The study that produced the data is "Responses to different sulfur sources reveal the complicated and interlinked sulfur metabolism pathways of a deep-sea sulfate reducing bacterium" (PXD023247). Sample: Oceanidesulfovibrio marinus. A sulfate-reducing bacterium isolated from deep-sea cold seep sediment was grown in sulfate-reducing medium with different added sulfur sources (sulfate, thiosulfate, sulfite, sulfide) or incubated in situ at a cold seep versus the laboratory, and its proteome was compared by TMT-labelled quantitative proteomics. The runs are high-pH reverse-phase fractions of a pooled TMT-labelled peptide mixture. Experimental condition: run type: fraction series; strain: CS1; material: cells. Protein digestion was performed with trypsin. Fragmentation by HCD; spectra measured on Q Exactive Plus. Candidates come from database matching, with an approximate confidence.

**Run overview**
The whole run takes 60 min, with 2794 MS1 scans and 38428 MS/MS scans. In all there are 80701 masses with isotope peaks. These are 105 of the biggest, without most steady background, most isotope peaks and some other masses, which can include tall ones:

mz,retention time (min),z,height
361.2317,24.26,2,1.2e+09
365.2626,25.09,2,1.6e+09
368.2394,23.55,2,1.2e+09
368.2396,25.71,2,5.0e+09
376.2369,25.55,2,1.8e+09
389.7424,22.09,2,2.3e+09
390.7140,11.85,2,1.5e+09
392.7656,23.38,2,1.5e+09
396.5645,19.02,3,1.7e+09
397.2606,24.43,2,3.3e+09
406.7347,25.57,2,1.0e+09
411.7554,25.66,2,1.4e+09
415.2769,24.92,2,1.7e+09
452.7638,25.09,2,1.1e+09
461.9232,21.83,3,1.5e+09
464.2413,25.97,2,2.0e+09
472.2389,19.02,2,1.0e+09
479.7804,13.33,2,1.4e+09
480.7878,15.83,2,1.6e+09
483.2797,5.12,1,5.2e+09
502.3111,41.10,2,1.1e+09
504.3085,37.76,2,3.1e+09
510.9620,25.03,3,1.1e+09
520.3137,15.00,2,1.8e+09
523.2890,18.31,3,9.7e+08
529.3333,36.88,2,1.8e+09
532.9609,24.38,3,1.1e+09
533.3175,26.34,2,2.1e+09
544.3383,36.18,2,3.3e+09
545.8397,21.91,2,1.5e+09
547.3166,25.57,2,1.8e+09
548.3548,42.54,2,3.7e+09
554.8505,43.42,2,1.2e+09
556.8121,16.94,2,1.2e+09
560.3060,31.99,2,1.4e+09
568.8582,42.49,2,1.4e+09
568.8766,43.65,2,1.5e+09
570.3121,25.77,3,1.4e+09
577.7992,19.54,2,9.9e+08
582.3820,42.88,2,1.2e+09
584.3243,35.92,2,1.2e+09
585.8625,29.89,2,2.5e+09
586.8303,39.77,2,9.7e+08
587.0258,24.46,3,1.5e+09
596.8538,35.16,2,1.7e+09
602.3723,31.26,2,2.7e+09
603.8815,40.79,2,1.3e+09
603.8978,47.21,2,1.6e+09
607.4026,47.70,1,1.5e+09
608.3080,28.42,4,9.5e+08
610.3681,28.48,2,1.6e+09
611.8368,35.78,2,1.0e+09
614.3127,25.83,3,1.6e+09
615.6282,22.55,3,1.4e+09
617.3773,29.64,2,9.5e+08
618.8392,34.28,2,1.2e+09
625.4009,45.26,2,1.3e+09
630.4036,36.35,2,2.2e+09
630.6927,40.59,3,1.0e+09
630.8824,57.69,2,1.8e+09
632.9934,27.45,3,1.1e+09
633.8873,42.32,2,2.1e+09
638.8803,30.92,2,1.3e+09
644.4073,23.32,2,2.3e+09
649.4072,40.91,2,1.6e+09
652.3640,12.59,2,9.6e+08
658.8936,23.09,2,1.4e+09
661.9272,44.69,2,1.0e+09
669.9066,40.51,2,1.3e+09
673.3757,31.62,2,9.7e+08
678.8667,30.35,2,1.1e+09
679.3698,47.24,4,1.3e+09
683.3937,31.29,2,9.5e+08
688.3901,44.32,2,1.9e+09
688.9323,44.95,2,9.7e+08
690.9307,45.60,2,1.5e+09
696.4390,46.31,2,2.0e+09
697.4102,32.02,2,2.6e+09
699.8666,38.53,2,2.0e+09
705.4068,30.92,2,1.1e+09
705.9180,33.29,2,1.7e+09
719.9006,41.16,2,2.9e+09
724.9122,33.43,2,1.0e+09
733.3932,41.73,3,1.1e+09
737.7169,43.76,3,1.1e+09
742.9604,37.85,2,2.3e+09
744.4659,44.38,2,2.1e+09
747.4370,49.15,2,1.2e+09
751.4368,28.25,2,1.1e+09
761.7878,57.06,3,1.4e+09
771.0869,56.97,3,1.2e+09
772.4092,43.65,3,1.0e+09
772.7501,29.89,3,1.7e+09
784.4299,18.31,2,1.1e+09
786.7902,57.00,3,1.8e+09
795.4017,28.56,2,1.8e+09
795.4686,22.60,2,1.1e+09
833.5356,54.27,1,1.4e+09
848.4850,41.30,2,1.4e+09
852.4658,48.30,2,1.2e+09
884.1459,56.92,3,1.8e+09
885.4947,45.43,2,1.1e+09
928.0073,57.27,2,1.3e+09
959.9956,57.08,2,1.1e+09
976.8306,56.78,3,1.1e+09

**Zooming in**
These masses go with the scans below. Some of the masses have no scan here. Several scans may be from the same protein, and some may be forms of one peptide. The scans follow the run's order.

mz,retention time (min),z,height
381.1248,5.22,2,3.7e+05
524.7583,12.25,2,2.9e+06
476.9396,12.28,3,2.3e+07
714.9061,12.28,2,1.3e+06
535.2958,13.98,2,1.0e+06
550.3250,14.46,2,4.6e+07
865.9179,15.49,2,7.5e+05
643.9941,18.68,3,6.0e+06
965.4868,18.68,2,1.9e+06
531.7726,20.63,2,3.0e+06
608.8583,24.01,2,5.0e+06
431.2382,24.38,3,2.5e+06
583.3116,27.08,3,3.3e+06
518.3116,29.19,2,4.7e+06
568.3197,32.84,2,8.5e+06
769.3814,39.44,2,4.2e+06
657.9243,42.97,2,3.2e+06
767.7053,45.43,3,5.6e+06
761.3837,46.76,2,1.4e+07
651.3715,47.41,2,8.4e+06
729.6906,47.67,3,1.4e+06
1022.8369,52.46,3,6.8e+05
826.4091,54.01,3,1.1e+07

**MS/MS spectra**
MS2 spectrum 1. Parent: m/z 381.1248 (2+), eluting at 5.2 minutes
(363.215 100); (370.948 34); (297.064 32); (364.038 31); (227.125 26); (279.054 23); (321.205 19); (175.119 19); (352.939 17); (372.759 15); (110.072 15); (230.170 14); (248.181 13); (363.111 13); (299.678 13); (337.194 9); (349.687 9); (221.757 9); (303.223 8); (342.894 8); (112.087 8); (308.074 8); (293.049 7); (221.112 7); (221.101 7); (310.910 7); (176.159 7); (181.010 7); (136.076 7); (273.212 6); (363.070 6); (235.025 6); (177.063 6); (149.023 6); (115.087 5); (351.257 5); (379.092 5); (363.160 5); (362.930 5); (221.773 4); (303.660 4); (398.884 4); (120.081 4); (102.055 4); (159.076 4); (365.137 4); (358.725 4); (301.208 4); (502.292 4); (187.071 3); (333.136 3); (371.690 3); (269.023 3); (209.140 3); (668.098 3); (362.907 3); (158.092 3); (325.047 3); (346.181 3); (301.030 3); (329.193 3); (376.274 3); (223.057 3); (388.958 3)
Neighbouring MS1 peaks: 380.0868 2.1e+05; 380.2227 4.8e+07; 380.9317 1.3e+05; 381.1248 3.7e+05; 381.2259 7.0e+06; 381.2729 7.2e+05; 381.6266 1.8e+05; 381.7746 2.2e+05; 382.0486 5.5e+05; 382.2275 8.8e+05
Fragment matches: none
Assignment: no confident match

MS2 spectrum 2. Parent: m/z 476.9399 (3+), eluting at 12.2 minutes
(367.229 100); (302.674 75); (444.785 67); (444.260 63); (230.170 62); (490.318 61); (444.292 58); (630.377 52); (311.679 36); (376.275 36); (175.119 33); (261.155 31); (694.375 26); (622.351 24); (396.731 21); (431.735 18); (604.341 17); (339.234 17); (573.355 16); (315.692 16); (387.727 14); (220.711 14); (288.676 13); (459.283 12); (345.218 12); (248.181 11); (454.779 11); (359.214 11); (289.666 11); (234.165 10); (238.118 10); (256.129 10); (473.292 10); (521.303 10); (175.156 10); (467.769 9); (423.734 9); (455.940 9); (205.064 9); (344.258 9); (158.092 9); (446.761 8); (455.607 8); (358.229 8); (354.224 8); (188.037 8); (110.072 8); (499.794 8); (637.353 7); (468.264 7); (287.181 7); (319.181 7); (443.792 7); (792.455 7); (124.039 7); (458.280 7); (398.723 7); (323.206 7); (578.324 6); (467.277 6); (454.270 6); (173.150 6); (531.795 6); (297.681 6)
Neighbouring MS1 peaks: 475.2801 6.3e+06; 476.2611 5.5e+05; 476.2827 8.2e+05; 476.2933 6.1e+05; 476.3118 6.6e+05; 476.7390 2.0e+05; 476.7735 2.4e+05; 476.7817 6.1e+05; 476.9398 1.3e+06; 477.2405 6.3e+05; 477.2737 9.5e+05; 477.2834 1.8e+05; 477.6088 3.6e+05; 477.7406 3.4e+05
Fragment matches:
ion	m/z
imm H	110.072
GM[+15.9949] internal	205.064
whole tag	230.170
PGT-H2O internal	238.118
PGT internal	256.129
b3++	261.155
y3-CH4SO++	287.181
b4-H2O++	302.674
b4++	311.679
y3++	319.181
a1	339.234
b5-H2O++	359.214
b1	367.229
y1	376.275
b6-H2O++	387.727
b6++	396.731
p-CH4SO+++	455.607
p-CH4SO+++ iso1	455.940
y2-NH3	473.292
y2	490.318
y8-CH4SO++	499.794
b3	521.303
y8++	531.795
y3-CH4SO	573.355
b4-H2O	604.341
b4	622.351
y4-CH4SO	630.377
y3	637.353
y4	694.375
b6	792.455
Assignment: [+229.1629]-HPGTLGM[+15.9949]NK[+229.1629]
Assignment confidence: 0.99
Also possible: none close
Source protein: VCBS repeat-containing protein (E8L03_15220, A0ABX6NKH0)

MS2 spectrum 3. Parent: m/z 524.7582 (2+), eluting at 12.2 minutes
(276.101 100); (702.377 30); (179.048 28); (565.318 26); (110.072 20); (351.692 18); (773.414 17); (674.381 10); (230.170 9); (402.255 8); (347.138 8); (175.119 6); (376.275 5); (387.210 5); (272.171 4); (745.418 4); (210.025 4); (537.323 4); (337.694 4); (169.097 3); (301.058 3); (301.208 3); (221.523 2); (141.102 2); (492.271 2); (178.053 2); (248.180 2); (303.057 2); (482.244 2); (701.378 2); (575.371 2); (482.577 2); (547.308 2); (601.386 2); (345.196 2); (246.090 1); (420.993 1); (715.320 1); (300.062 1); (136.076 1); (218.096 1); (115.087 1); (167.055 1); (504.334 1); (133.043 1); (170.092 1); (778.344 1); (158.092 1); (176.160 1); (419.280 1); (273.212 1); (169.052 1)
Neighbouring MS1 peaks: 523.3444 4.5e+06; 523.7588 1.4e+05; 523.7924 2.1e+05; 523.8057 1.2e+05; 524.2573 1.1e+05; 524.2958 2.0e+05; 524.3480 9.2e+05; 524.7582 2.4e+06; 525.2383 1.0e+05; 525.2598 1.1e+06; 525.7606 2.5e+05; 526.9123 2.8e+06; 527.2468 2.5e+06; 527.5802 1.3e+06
Fragment matches: none
Assignment: no peptide assigned

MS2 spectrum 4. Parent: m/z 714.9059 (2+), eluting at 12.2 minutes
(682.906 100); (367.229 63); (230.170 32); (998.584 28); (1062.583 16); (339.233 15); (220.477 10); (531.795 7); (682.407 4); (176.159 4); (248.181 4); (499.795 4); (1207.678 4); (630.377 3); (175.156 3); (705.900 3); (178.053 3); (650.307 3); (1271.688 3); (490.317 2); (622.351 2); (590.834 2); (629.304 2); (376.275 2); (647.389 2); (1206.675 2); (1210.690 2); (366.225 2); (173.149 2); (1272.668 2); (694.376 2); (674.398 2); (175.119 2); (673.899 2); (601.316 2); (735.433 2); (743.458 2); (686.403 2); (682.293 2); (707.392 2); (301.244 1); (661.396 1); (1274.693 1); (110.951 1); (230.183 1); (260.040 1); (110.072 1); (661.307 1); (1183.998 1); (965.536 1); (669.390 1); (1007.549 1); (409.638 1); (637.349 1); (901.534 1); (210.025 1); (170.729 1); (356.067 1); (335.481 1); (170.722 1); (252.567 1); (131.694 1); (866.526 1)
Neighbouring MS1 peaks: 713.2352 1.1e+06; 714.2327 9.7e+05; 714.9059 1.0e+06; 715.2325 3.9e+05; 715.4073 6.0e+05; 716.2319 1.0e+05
Same neutral mass as scan 2, in a different charge state and at about the same time. The peaks in common include that scan's b1, b4, y1, y2, y3, y4 and y8++.
Fragment matches:
ion	m/z
imm H	110.072
whole tag	230.170
a1	339.233
b1	367.229
y1	376.275
y2	490.317
y8-CH4SO++	499.795
y8++	531.795
b4	622.351
y4-CH4SO	630.377
y3	637.349
p-CH4SO++	682.906
y4	694.376
p-H2O++	705.900
b5	735.433
y5-CH4SO	743.458
y7-CH4SO	901.534
y7	965.536
y8-CH4SO	998.584
y8	1062.583
Assignment: [+229.1629]-HPGTLGM[+15.9949]NK[+229.1629]
Assignment confidence: 0.99
Also possible: none close
Source protein: VCBS repeat-containing protein (E8L03_15220, A0ABX6NKH0)

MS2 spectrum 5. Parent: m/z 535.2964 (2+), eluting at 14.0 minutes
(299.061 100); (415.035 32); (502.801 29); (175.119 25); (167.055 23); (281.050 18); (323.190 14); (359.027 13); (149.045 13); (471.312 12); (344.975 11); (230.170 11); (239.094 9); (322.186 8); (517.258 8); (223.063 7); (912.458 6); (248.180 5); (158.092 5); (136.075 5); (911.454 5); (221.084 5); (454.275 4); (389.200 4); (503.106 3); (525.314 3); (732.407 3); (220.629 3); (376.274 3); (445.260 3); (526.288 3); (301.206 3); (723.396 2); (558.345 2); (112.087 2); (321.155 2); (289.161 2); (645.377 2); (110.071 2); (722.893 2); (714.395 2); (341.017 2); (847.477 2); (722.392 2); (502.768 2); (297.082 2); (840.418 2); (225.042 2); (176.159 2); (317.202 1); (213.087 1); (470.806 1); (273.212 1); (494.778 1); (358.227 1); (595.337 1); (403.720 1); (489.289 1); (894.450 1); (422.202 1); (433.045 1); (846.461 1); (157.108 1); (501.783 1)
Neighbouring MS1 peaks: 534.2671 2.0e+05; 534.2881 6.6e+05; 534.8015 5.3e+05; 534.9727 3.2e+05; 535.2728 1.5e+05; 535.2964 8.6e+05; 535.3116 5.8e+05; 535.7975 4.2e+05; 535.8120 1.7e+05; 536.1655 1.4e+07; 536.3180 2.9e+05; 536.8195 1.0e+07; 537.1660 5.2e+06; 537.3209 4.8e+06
Fragment matches:
ion	m/z
imm R-NH3	112.087
imm Y	136.075
y1-H2O	157.108
y1-NH3	158.092
y1	175.119
whole tag	230.170
b1	317.202
y2-NH3	321.155
b2	445.260
p-H2O++	526.288
b3	558.345
b4	645.377
b5-H2O	714.395
b5	732.407
Assignment: [+229.1629]-SQLSSYR
Assignment confidence: 0.90
Also possible: none close
Source protein: Type II secretion system protein GspE N-terminal domain-containing protein (E8L03_06720, A0ABX6NER7)

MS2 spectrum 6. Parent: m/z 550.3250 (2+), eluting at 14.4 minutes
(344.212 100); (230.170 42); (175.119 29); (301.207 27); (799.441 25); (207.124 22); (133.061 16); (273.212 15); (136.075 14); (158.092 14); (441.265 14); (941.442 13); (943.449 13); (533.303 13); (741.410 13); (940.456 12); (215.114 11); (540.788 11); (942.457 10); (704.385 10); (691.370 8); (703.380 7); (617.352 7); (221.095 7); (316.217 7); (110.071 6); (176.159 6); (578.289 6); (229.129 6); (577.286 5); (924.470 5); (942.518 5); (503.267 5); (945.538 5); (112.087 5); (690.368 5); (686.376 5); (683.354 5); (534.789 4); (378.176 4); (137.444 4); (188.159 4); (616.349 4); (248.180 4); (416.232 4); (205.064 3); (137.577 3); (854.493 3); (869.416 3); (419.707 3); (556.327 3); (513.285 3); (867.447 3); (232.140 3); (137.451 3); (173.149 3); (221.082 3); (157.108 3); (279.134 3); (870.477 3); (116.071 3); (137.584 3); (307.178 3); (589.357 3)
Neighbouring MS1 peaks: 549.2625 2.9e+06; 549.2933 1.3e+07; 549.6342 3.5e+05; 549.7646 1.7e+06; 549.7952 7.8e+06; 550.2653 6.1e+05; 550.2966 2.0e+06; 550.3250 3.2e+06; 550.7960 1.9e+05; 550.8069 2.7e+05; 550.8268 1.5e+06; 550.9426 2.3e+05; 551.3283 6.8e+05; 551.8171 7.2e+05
Fragment matches:
ion	m/z
imm R-NH3	112.087
y1-H2O	157.108
y1-NH3	158.092
y1	175.119
y2-NH3	229.129
whole tag	230.170
a1	273.212
b1	301.207
b4	556.327
b6	741.410
y8	799.441
b7	854.493
Assignment: [+229.1629]-APSAGQIAR
Assignment confidence: 0.75
Also possible: none close
Source protein: Uncharacterized protein (DQK91_07360, A0A6P1ZIK7), if the peptide is right

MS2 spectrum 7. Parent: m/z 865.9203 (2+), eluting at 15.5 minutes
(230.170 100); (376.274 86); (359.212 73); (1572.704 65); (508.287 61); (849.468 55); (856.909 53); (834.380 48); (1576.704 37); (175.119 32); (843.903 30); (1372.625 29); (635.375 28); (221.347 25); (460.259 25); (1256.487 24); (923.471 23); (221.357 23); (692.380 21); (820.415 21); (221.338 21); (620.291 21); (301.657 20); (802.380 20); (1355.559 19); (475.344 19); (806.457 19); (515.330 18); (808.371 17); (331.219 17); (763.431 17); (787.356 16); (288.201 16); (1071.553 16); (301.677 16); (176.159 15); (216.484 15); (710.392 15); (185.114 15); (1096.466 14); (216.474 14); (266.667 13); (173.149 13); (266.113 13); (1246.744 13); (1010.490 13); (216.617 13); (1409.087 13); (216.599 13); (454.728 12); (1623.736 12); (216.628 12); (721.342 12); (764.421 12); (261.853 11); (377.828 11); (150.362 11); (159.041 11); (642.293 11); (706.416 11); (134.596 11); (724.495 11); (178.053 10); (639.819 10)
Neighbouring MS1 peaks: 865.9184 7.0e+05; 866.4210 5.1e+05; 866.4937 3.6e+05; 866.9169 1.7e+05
Fragment matches:
ion	m/z
whole tag	230.170
a1	331.219
b1	359.212
y1	376.274
b2	460.259
y2	475.344
b3	620.291
y3	635.375
y4	706.416
b4	721.342
y5	763.431
b5	808.371
p-H2O++	856.909
y6	923.471
y7	1010.490
b8	1096.466
b9	1256.487
b10	1355.559
y10	1372.625
Assignment: [+229.1629]-ETC[+57.0215]TSC[+57.0215]GAC[+57.0215]VK[+229.1629]
Assignment confidence: 0.99
Also possible: none close
Source protein: (Fe-S)-binding protein (DQK91_11735, A0A6P1ZF42)

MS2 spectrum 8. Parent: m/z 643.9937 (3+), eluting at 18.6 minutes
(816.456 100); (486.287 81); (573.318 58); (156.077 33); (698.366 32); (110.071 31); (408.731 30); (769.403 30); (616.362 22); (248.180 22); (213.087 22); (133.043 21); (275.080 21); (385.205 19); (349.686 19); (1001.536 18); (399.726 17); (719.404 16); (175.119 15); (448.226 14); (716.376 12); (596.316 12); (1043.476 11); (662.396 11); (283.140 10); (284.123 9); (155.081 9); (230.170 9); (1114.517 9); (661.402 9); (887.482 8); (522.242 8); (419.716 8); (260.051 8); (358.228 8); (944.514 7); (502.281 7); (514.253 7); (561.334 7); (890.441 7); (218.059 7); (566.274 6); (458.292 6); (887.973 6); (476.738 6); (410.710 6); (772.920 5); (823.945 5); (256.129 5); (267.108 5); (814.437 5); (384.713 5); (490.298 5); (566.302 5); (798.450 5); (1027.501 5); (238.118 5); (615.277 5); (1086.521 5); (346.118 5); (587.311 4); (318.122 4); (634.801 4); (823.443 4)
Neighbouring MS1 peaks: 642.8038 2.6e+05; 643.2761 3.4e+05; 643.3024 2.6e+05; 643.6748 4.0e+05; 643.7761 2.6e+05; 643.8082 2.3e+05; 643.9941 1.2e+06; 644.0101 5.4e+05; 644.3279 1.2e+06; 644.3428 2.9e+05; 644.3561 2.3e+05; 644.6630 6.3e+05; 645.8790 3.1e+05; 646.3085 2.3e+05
Fragment matches:
ion	m/z
imm C(cam)	133.043
PG internal	155.081
y1	175.119
PD internal	213.087
C[+57.0215]G internal	218.059
whole tag	230.170
PGT-H2O internal	238.118
PGT internal	256.129
C[+57.0215]GG internal	275.080
GGAP internal	283.140
PDA internal	284.123
AC[+57.0215]GG internal	346.118
b2	358.228
y8-H2O++	399.726
y8++	408.731
a3	458.292
b3	486.287
y4	490.298
y5	561.334
b5	698.366
y7	719.404
b6	769.403
y8-H2O	798.450
y8	816.456
y10	944.514
y11	1001.536
b9	1043.476
a10	1086.521
b10	1114.517
Assignment: [+229.1629]-GAQPDAC[+57.0215]GGAPGTATTLR
Assignment confidence: 0.99
Also possible: none close
Source protein: 4Fe-4S dicluster domain-containing protein (E8L03_18765, A0ABX6NJR6)

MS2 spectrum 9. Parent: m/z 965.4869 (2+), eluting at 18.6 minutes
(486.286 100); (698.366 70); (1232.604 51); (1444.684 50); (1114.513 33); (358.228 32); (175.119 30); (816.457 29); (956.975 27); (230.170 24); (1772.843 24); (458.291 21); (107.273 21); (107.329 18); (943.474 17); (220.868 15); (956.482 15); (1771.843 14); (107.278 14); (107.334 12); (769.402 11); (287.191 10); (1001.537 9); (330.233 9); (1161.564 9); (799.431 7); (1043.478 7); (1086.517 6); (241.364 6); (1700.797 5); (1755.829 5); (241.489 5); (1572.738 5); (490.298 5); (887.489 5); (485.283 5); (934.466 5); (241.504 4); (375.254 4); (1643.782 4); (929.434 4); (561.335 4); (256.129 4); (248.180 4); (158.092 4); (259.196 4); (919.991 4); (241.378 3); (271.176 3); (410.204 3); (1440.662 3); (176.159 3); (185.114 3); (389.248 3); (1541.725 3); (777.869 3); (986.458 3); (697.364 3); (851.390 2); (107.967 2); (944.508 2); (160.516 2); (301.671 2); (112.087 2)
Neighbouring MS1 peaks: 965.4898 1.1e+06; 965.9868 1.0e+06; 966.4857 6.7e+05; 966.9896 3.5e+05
The same neutral mass as scan 8, in a different charge state and at about the same time. The peaks in common include that scan's b9, b10, y1, y4, y5, y8, y10 and y11.
Fragment matches:
ion	m/z
imm R-NH3	112.087
y1-NH3	158.092
y1	175.119
whole tag	230.170
PGT internal	256.129
a1	259.196
y2-NH3	271.176
b1	287.191
a2	330.233
b2	358.228
y3	389.248
a3	458.291
b3	486.286
y4	490.298
y5	561.335
b5	698.366
b6	769.402
y16-H2O++	777.869
y8-NH3	799.431
y8	816.457
y9	887.489
b7	929.434
y10	944.508
p-H2O++	956.482
p-NH3++	956.975
b8	986.458
y11	1001.537
b9	1043.478
a10	1086.517
b10	1114.513
y12	1161.564
y13	1232.604
b14	1440.662
y15	1444.684
b15	1541.725
y16	1572.738
y17	1643.782
Assignment: [+229.1629]-GAQPDAC[+57.0215]GGAPGTATTLR
Assignment confidence: 0.99
Also possible: none close
Source protein: 4Fe-4S dicluster domain-containing protein (E8L03_18765, A0ABX6NJR6)

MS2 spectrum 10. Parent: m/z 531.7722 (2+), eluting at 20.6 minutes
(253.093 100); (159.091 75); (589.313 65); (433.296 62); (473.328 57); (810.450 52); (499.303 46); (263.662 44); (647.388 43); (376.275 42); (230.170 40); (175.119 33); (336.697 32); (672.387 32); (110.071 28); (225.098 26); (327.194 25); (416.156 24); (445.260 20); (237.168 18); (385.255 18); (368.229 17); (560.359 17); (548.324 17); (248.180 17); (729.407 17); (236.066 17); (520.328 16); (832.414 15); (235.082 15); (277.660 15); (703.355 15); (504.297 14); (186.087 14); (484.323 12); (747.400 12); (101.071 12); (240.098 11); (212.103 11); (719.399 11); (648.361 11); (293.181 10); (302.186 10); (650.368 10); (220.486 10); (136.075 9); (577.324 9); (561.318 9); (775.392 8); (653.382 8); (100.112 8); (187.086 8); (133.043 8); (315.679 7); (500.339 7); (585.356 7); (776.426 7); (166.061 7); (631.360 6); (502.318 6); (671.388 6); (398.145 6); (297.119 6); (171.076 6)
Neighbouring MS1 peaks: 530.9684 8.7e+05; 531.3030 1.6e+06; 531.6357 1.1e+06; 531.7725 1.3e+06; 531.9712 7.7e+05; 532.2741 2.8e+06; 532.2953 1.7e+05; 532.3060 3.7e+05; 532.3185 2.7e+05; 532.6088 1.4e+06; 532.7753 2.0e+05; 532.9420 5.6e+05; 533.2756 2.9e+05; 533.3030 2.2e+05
Fragment matches:
ion	m/z
imm H	110.071
imm Y	136.075
y1	175.119
a2	225.098
b2-H2O	235.082
b2	253.093
y3-NH3	368.229
y3	385.255
b3-H2O	398.145
b3	416.156
y4	484.323
y5	647.388
y6	810.450
Assignment: DHYYVPLR
Assignment confidence: 0.99
Also possible: none close
Source protein: VCBS repeat-containing protein (E8L03_15220, A0ABX6NKH0)

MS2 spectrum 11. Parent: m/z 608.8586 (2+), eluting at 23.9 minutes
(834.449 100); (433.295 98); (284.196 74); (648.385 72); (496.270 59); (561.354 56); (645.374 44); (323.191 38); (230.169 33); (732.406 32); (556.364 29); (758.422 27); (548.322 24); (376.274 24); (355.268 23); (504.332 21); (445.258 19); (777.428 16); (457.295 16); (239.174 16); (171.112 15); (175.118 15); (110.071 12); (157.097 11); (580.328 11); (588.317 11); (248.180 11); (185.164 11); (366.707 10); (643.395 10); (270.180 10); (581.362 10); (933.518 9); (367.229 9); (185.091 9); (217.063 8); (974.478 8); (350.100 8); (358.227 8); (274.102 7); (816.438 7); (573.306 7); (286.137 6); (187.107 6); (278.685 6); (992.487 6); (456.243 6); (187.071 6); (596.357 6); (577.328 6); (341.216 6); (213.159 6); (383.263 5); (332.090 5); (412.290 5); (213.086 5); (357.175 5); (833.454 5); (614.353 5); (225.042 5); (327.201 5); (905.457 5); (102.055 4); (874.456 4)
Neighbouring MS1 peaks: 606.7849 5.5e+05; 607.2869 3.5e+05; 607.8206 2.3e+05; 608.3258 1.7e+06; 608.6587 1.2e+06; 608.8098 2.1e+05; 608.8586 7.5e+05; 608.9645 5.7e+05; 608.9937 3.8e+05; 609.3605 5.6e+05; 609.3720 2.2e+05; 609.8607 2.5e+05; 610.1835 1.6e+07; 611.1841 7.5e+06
Fragment matches:
ion	m/z
imm E	102.055
VG internal	157.097
b2	171.112
LV-CO internal	185.164
GE internal	187.071
LV internal	213.159
whole tag	230.169
GLV internal	270.180
GES internal	274.102
b3	284.196
VGE internal	286.137
GLVG internal	327.201
a4	355.268
y1	376.274
b4	383.263
y2	433.295
y3	504.332
y4	561.354
y5	648.385
y6	777.428
y7-H2O	816.438
y7	834.449
y8	933.518
Assignment: LGLVGESGAGK[+229.1629]
Assignment confidence: 0.99
Also possible: none close
Source protein: ABC transporter ATP-binding protein (DQK91_19540, A0A6P1ZCY3)

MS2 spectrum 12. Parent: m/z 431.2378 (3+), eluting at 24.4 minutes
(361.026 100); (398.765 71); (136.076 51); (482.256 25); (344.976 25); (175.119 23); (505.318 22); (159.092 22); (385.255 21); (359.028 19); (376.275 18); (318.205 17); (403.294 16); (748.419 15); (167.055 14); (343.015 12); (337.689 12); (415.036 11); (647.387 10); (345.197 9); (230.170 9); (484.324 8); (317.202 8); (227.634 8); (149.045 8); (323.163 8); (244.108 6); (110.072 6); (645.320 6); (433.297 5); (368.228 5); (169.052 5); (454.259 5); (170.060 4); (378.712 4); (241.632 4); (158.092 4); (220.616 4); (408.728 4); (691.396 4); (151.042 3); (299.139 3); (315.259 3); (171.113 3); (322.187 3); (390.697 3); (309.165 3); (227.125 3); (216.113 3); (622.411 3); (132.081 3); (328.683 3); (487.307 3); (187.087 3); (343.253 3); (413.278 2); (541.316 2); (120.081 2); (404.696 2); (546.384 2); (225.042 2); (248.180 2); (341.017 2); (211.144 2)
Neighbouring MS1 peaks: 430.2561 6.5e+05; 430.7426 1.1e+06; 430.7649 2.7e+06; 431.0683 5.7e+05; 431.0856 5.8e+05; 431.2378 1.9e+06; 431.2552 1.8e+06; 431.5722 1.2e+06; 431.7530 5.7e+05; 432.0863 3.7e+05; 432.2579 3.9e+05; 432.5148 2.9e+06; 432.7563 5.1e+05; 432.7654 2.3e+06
Relative to scan 10, the neutral mass is about 229.16 Da heavier. The peaks in common include that scan's y1, y3, y4 and y5. Moved by the same mass: scan 10's b2 to 482.256, b3 to 645.320.
Fragment matches:
ion	m/z
imm H	110.072
imm Y	136.076
y1-NH3	158.092
y1	175.119
whole tag	230.170
b2++	241.632
a1	317.202
b3++	323.163
b1	345.197
y3-NH3	368.228
y3	385.255
b4++	404.696
a2	454.259
b2	482.256
y4	484.324
b3	645.320
y5	647.387
Assignment: [+229.1629]-DHYYVPLR
Assignment confidence: 0.99
Also possible: none close
Source protein: VCBS repeat-containing protein (E8L03_15220, A0ABX6NKH0)

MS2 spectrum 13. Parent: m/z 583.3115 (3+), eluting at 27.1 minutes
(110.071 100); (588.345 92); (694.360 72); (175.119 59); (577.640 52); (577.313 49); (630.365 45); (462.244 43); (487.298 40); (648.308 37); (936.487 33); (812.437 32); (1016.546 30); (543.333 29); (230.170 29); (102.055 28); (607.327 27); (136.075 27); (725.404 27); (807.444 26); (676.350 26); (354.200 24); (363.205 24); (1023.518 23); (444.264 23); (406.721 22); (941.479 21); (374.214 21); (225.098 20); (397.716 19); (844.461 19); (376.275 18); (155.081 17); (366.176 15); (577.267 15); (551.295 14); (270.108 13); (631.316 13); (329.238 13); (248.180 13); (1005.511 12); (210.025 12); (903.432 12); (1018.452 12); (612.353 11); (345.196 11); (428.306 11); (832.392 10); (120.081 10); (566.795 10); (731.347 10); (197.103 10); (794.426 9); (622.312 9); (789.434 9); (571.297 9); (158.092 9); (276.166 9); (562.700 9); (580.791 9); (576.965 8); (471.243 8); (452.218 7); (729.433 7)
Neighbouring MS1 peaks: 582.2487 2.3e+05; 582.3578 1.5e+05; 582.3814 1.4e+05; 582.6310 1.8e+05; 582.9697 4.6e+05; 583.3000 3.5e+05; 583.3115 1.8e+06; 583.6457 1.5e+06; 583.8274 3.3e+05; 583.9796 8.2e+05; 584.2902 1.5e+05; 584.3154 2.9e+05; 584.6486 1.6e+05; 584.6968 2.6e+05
Fragment matches:
ion	m/z
imm E	102.055
imm H	110.071
imm Y	136.075
y1-NH3	158.092
y1	175.119
SH-CO internal	197.103
SH internal	225.098
whole tag	230.170
b1	345.196
y6-H2O++	354.200
y6++	363.205
y3	374.214
y7-H2O++	397.716
y7++	406.721
b2	444.264
y8++	471.243
y4	487.298
y10++	571.297
b8++	580.791
y5	588.345
b3	607.327
b9-H2O++	622.312
b9++	631.316
b4-H2O	676.350
b4	694.360
y6	725.404
b5-H2O	789.434
y7-H2O	794.426
b5	807.444
y7	812.437
b6	936.487
y8	941.479
b7-H2O	1005.511
b7	1023.518
Assignment: [+229.1629]-DVYSIESHTLAQR
Assignment confidence: 0.99
Also possible: none close
Source protein: Penicillin acylase family protein (E8L03_04975, A0ABX6NDS6)

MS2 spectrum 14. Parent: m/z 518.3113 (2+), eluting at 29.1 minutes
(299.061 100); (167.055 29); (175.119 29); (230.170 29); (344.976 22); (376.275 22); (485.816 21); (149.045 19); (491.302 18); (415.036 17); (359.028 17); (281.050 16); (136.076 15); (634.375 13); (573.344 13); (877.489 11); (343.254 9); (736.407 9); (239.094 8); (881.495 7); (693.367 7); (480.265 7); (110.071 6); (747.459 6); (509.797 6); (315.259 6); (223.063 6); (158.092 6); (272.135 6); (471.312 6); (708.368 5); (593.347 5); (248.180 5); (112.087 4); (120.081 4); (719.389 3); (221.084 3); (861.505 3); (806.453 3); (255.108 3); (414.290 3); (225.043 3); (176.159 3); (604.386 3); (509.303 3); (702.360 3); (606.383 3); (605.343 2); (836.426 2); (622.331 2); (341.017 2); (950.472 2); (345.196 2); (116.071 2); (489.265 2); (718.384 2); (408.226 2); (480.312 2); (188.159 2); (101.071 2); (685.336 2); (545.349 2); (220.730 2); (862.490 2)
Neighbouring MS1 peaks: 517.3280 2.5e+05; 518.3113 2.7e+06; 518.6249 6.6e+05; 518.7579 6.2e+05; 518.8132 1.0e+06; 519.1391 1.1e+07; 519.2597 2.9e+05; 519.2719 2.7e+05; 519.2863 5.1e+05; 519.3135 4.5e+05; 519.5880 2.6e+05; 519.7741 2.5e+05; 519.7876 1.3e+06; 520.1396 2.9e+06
Fragment matches:
ion	m/z
imm R-NH3	112.087
imm Y	136.076
y1-NH3	158.092
y1	175.119
whole tag	230.170
y2-NH3	272.135
a1	315.259
b1	343.254
b2	414.290
b3	471.312
p-H2O++	509.303
p-NH3++	509.797
a4	606.383
y5	622.331
b4	634.375
y6	693.367
b5	747.459
b6	861.505
Assignment: [+229.1629]-LAGYLNR
Assignment confidence: 0.99
Also possible: none close
Source protein: (Fe-S)-binding protein (DQK91_11735, A0A6P1ZF42)

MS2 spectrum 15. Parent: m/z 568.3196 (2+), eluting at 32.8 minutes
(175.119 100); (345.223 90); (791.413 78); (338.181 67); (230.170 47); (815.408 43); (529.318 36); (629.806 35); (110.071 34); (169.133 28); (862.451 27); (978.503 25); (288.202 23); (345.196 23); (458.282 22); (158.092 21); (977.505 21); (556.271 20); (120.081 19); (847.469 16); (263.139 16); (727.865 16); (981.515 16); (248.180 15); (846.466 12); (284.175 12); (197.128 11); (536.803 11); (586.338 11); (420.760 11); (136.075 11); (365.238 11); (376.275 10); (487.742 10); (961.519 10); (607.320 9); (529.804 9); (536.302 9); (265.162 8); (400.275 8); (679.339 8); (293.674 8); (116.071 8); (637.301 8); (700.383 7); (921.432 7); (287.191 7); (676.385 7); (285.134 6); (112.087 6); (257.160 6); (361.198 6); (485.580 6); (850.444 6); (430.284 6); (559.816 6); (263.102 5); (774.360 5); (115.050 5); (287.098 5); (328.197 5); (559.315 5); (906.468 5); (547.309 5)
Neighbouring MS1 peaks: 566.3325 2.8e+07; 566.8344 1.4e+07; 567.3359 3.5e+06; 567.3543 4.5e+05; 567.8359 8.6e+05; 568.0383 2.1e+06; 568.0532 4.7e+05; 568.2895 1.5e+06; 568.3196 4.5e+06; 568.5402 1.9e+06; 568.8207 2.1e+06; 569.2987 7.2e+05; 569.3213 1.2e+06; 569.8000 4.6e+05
Fragment matches:
ion	m/z
imm R-NH3	112.087
imm F	120.081
y1-NH3	158.092
y1	175.119
whole tag	230.170
y2-NH3	257.160
b1	287.191
y3-NH3	328.197
y3	345.223
b2	400.275
b3	529.318
p-H2O++	559.315
p-H2O++ iso1	559.816
y5	607.320
b4	676.385
b5	791.413
b6	862.451
b7	961.519
Assignment: [+229.1629]-GLEFDAVR
Assignment confidence: 0.99
Also possible: none close
Source protein: ABC transporter ATP-binding protein (DQK91_19540, A0A6P1ZCY3)

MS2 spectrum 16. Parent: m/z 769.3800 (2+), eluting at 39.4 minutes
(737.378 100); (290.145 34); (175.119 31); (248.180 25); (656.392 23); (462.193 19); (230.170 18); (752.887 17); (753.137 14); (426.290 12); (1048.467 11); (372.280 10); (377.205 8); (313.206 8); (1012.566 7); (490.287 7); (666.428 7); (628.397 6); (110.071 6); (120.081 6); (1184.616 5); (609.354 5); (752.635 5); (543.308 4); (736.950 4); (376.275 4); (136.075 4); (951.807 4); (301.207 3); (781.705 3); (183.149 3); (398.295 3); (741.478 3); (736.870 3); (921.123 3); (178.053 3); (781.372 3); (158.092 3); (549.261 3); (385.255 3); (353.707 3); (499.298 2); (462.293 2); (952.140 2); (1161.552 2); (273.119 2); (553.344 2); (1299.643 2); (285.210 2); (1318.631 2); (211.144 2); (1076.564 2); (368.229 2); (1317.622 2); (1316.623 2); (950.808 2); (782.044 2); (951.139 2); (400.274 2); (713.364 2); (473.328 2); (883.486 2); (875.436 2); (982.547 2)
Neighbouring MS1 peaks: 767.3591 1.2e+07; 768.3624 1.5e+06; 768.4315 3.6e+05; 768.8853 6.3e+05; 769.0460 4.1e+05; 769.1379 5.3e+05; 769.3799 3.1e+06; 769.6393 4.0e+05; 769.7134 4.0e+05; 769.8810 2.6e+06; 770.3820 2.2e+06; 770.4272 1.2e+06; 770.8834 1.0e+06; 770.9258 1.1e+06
Fragment matches:
ion	m/z
imm F	120.081
y1-NH3	158.092
y1	175.119
whole tag	230.170
y2-NH3	273.119
y2	290.145
b1	377.205
b2-CH4SO	426.290
y4	462.193
a2	462.293
b2	490.287
p-CH4SO++	737.378
b7-CH4SO	1012.566
y9	1048.467
b7	1076.564
y10	1161.552
b9-CH4SO	1184.616
b10-CH4SO	1299.643
Assignment: [+229.1629]-M[+15.9949]IPFNLDGDDR
Assignment confidence: 0.99
Also possible: none close
Source protein: VCBS repeat-containing protein (E8L03_15220, A0ABX6NKH0)

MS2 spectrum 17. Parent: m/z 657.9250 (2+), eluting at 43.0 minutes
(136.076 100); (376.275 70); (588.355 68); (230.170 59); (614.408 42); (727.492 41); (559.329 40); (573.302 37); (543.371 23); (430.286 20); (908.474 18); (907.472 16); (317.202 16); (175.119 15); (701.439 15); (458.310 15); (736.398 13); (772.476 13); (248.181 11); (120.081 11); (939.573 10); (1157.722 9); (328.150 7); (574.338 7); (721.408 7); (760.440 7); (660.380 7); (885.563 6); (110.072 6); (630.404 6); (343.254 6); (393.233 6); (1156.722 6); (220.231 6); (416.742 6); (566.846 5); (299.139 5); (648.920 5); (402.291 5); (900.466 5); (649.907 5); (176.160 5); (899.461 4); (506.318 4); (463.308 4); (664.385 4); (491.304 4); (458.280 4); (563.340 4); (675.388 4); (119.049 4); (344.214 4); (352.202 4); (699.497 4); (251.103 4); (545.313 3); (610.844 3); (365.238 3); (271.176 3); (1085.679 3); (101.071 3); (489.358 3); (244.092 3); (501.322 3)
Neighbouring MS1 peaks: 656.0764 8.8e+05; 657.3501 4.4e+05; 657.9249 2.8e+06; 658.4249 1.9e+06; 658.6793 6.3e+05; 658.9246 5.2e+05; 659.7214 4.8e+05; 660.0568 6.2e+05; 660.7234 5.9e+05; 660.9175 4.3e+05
Fragment matches:
ion	m/z
whole tag	230.170
b1	317.202
y1	376.275
a2	402.291
b2	430.286
y2	491.304
b3	543.371
y3	588.355
b4	614.408
p-H2O++	648.920
a5	699.497
y4	701.439
b5	727.492
y5	772.476
y6	885.563
b7	939.573
Assignment: [+229.1629]-SLLAIPDK[+229.1629]
Assignment confidence: 0.99
Also possible: none close
Source protein: Penicillin acylase family protein (E8L03_04975, A0ABX6NDS6)

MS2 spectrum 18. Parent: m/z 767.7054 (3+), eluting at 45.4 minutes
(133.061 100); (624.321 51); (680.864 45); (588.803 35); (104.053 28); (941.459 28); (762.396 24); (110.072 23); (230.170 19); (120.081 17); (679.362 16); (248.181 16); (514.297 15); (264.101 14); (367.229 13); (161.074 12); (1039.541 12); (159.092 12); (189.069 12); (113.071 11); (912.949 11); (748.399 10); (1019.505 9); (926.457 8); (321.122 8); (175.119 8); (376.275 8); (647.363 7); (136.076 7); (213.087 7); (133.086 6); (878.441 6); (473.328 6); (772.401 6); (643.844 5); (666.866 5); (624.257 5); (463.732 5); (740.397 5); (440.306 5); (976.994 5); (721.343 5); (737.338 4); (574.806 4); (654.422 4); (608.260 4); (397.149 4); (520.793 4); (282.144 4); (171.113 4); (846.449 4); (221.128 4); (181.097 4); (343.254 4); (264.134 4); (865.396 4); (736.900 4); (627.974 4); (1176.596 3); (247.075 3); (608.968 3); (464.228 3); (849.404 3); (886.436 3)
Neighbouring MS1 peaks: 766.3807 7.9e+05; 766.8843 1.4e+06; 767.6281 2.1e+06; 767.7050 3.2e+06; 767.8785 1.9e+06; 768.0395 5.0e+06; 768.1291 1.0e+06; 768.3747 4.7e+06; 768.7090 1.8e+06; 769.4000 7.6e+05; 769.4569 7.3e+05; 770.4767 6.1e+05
Fragment matches:
ion	m/z
imm M	104.053
imm H	110.072
imm F	120.081
y1	133.061
imm Y	136.076
imm W	159.092
GM-CO internal	161.074
GM internal	189.069
whole tag	230.170
y2-NH3	247.075
y2	264.101
y3	321.122
b1	367.229
b6++	463.732
b2	514.297
b8++	588.803
b9++	624.321
b10++	680.864
b4	740.397
b11++	762.396
b13++	912.949
b6	926.457
b14++	941.459
b16++	1019.505
b7	1039.541
b8	1176.596
Assignment: [+229.1629]-HFPEGEIHALYWDGVGMN
Assignment confidence: 0.99
Also possible: none close
Source protein: VCBS repeat-containing protein (E8L03_15220, A0ABX6NKH0)

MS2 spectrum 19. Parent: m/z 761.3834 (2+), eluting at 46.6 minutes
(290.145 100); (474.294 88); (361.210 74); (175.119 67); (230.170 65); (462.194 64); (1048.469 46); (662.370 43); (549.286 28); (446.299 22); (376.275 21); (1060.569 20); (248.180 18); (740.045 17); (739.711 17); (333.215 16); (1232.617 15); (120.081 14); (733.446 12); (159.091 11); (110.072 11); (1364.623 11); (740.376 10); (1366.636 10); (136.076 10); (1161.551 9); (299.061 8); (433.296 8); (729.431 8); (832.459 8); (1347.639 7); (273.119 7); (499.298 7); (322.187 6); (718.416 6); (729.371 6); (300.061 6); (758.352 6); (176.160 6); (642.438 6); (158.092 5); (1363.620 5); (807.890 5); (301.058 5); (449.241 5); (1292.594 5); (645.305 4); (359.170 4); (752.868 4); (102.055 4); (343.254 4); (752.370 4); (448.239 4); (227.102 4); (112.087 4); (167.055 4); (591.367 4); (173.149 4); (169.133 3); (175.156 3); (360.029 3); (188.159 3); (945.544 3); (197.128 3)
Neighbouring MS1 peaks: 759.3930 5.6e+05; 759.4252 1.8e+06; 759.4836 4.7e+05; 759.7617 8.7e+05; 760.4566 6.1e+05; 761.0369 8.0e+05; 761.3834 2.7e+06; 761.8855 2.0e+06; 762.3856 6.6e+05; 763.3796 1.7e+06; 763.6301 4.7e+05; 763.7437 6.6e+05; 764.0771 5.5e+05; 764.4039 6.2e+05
Relative to scan 16, this peptide measures about 15.99 Da lighter. Recurring here: that scan's y1, y2, y4, y9 and y10. Moved by the same mass: that scan's b1 to 361.210, b2 to 474.294, b7 to 1060.569.
Fragment matches:
ion	m/z
imm R-NH3	112.087
imm F	120.081
y1-NH3	158.092
y1	175.119
whole tag	230.170
y2-NH3	273.119
y2	290.145
a1	333.215
PFN internal	359.170
b1	361.210
a2	446.299
y4	462.194
b2	474.294
b4	718.416
p-H2O++	752.370
p-NH3++	752.868
b5	832.459
b6	945.544
y9	1048.469
b7	1060.569
y10	1161.551
b9	1232.617
b10	1347.639
Assignment: [+229.1629]-MIPFNLDGDDR
Assignment confidence: 0.99
Also possible: none close
Source protein: VCBS repeat-containing protein (E8L03_15220, A0ABX6NKH0)

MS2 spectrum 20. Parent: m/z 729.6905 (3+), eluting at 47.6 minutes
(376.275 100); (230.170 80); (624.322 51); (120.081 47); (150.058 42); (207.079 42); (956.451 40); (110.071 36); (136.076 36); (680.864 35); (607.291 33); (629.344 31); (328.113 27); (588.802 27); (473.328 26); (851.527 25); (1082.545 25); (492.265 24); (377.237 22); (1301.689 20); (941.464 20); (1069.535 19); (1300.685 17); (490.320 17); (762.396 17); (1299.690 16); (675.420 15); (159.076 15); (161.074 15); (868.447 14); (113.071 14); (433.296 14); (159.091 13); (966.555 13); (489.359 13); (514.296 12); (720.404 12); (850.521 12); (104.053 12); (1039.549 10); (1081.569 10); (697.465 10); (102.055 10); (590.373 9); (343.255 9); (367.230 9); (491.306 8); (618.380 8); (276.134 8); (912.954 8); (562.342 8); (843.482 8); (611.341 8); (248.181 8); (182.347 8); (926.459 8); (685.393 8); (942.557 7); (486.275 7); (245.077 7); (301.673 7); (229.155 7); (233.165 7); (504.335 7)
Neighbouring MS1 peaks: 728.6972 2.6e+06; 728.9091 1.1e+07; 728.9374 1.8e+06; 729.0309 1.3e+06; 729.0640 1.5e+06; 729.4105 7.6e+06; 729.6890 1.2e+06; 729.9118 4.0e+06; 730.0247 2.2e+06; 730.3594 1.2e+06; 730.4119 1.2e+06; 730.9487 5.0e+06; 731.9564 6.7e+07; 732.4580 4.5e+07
Relative to scan 18, the neutral mass is about 114.04 Da lighter. Shared peaks include that scan's b6, b7, b8++, b9++, b10++, b11++, b13++ and b14++. Shifted by that mass: that scan's y2 to 150.058 (y1 here), y3 to 207.079 (y2 here).
Fragment matches:
ion	m/z
imm E	102.055
imm M	104.053
imm H	110.071
imm F	120.081
imm Y	136.076
y1	150.058
imm W	159.091
y2	207.079
whole tag	230.170
b1	367.230
b2	514.296
b8++	588.802
b3	611.341
b9++	624.322
b10++	680.864
b11++	762.396
b13++	912.954
b6	926.459
b14++	941.464
b7	1039.549
Assignment: [+229.1629]-HFPEGEIHALYWDGVGM
Assignment confidence: 0.99
Also possible: none close
Source protein: VCBS repeat-containing protein (E8L03_15220, A0ABX6NKH0)

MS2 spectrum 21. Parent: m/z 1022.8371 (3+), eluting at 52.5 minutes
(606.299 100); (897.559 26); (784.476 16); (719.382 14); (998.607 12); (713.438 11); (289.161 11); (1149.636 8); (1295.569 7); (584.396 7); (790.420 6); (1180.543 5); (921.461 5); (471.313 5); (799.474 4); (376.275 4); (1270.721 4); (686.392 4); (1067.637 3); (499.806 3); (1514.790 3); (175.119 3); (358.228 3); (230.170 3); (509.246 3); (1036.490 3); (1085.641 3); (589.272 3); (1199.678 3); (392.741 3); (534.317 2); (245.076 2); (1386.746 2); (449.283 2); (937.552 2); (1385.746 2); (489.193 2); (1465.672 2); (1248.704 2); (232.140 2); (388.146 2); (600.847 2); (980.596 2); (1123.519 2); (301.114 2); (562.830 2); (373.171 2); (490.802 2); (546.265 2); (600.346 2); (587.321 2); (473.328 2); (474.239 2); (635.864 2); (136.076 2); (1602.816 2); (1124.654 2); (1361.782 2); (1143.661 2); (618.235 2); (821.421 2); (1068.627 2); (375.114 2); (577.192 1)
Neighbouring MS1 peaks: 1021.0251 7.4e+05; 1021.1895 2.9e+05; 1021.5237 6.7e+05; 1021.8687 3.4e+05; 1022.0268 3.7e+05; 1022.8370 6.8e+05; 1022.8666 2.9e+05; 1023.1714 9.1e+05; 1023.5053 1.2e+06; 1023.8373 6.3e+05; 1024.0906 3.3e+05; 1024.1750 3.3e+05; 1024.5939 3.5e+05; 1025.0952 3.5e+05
Fragment matches:
ion	m/z
imm Y	136.076
y1	175.119
whole tag	230.170
y2	232.140
DE internal	245.076
y3	289.161
GGAD internal	301.114
b1	358.228
SGID internal	373.171
DGSD internal	375.114
b2	471.313
y5	509.246
b3	584.396
y6-NH3	589.272
y6	606.299
b4	713.438
y7	719.382
b5	784.476
y8	790.420
b6	897.559
y9	921.461
b7-H2O	980.596
b7	998.607
y10	1036.490
b8-H2O	1067.637
b8	1085.641
y11	1123.519
b9-H2O	1124.654
y12	1180.543
b10	1199.678
b11	1270.721
y13	1295.569
b12	1385.746
b12 iso1	1386.746
y15	1465.672
b13	1514.790
Assignment: [+229.1629]-QLLEAITSGGADESGIDGSDMALPGYGGR
Assignment confidence: 0.99
Also possible: none close
Source protein: Uncharacterized protein (DQK91_07360, A0A6P1ZIK7)

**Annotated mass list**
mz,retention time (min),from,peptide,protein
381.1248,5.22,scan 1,not assigned,-
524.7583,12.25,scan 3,not assigned,-
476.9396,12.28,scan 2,[+229.1629]-HPGTLGM[+15.9949]NK[+229.1629],VCBS repeat-containing protein (A0ABX6NKH0)
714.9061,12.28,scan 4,[+229.1629]-HPGTLGM[+15.9949]NK[+229.1629],VCBS repeat-containing protein (A0ABX6NKH0)
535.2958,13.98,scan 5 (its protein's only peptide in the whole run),[+229.1629]-SQLSSYR,Type II secretion system protein GspE N-terminal domain-containing protein (A0ABX6NER7) (rests on one peptide)
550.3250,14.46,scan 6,[+229.1629]-APSAGQIAR (uncertain),"Uncharacterized protein (A0A6P1ZIK7), if the peptide is right"
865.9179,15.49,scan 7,[+229.1629]-ETC[+57.0215]TSC[+57.0215]GAC[+57.0215]VK[+229.1629],(Fe-S)-binding protein (A0A6P1ZF42)
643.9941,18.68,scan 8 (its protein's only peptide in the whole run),[+229.1629]-GAQPDAC[+57.0215]GGAPGTATTLR,4Fe-4S dicluster domain-containing protein (A0ABX6NJR6) (rests on one peptide)
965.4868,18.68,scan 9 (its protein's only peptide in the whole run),[+229.1629]-GAQPDAC[+57.0215]GGAPGTATTLR,4Fe-4S dicluster domain-containing protein (A0ABX6NJR6) (rests on one peptide)
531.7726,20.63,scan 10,DHYYVPLR,VCBS repeat-containing protein (A0ABX6NKH0)
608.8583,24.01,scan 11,LGLVGESGAGK[+229.1629],ABC transporter ATP-binding protein (A0A6P1ZCY3)
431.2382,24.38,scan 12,[+229.1629]-DHYYVPLR,VCBS repeat-containing protein (A0ABX6NKH0)
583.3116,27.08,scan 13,[+229.1629]-DVYSIESHTLAQR,Penicillin acylase family protein (A0ABX6NDS6)
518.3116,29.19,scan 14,[+229.1629]-LAGYLNR,(Fe-S)-binding protein (A0A6P1ZF42)
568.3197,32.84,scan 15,[+229.1629]-GLEFDAVR,ABC transporter ATP-binding protein (A0A6P1ZCY3)
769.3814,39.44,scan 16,[+229.1629]-M[+15.9949]IPFNLDGDDR,VCBS repeat-containing protein (A0ABX6NKH0)
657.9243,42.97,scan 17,[+229.1629]-SLLAIPDK[+229.1629],Penicillin acylase family protein (A0ABX6NDS6)
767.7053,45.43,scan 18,[+229.1629]-HFPEGEIHALYWDGVGMN,VCBS repeat-containing protein (A0ABX6NKH0)
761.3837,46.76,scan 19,[+229.1629]-MIPFNLDGDDR,VCBS repeat-containing protein (A0ABX6NKH0)
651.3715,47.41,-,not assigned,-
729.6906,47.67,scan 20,[+229.1629]-HFPEGEIHALYWDGVGM,VCBS repeat-containing protein (A0ABX6NKH0)
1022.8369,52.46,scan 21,[+229.1629]-QLLEAITSGGADESGIDGSDMALPGYGGR,Uncharacterized protein (A0A6P1ZIK7)
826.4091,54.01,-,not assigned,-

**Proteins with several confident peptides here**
- Scans 2, 4, 10, 12, 16, 18, 19 and 20: 5 peptides of VCBS repeat-containing protein (E8L03_15220, A0ABX6NKH0). These scans cover residues 443-461, 482-499 and 534-542 of its 570 residues.
- Scans 7 and 14: 2 peptides of (Fe-S)-binding protein (DQK91_11735, A0A6P1ZF42). These scans cover residues 26-36 and 356-362 of its 374 residues.
- Scans 11 and 15: 2 peptides of ABC transporter ATP-binding protein (DQK91_19540, A0A6P1ZCY3). These scans cover residues 24-31 and 43-53 of its 347 residues.
- Scans 13 and 17: 2 peptides of Penicillin acylase family protein (E8L03_04975, A0ABX6NDS6). These scans cover residues 196-203 and 523-535 of its 763 residues.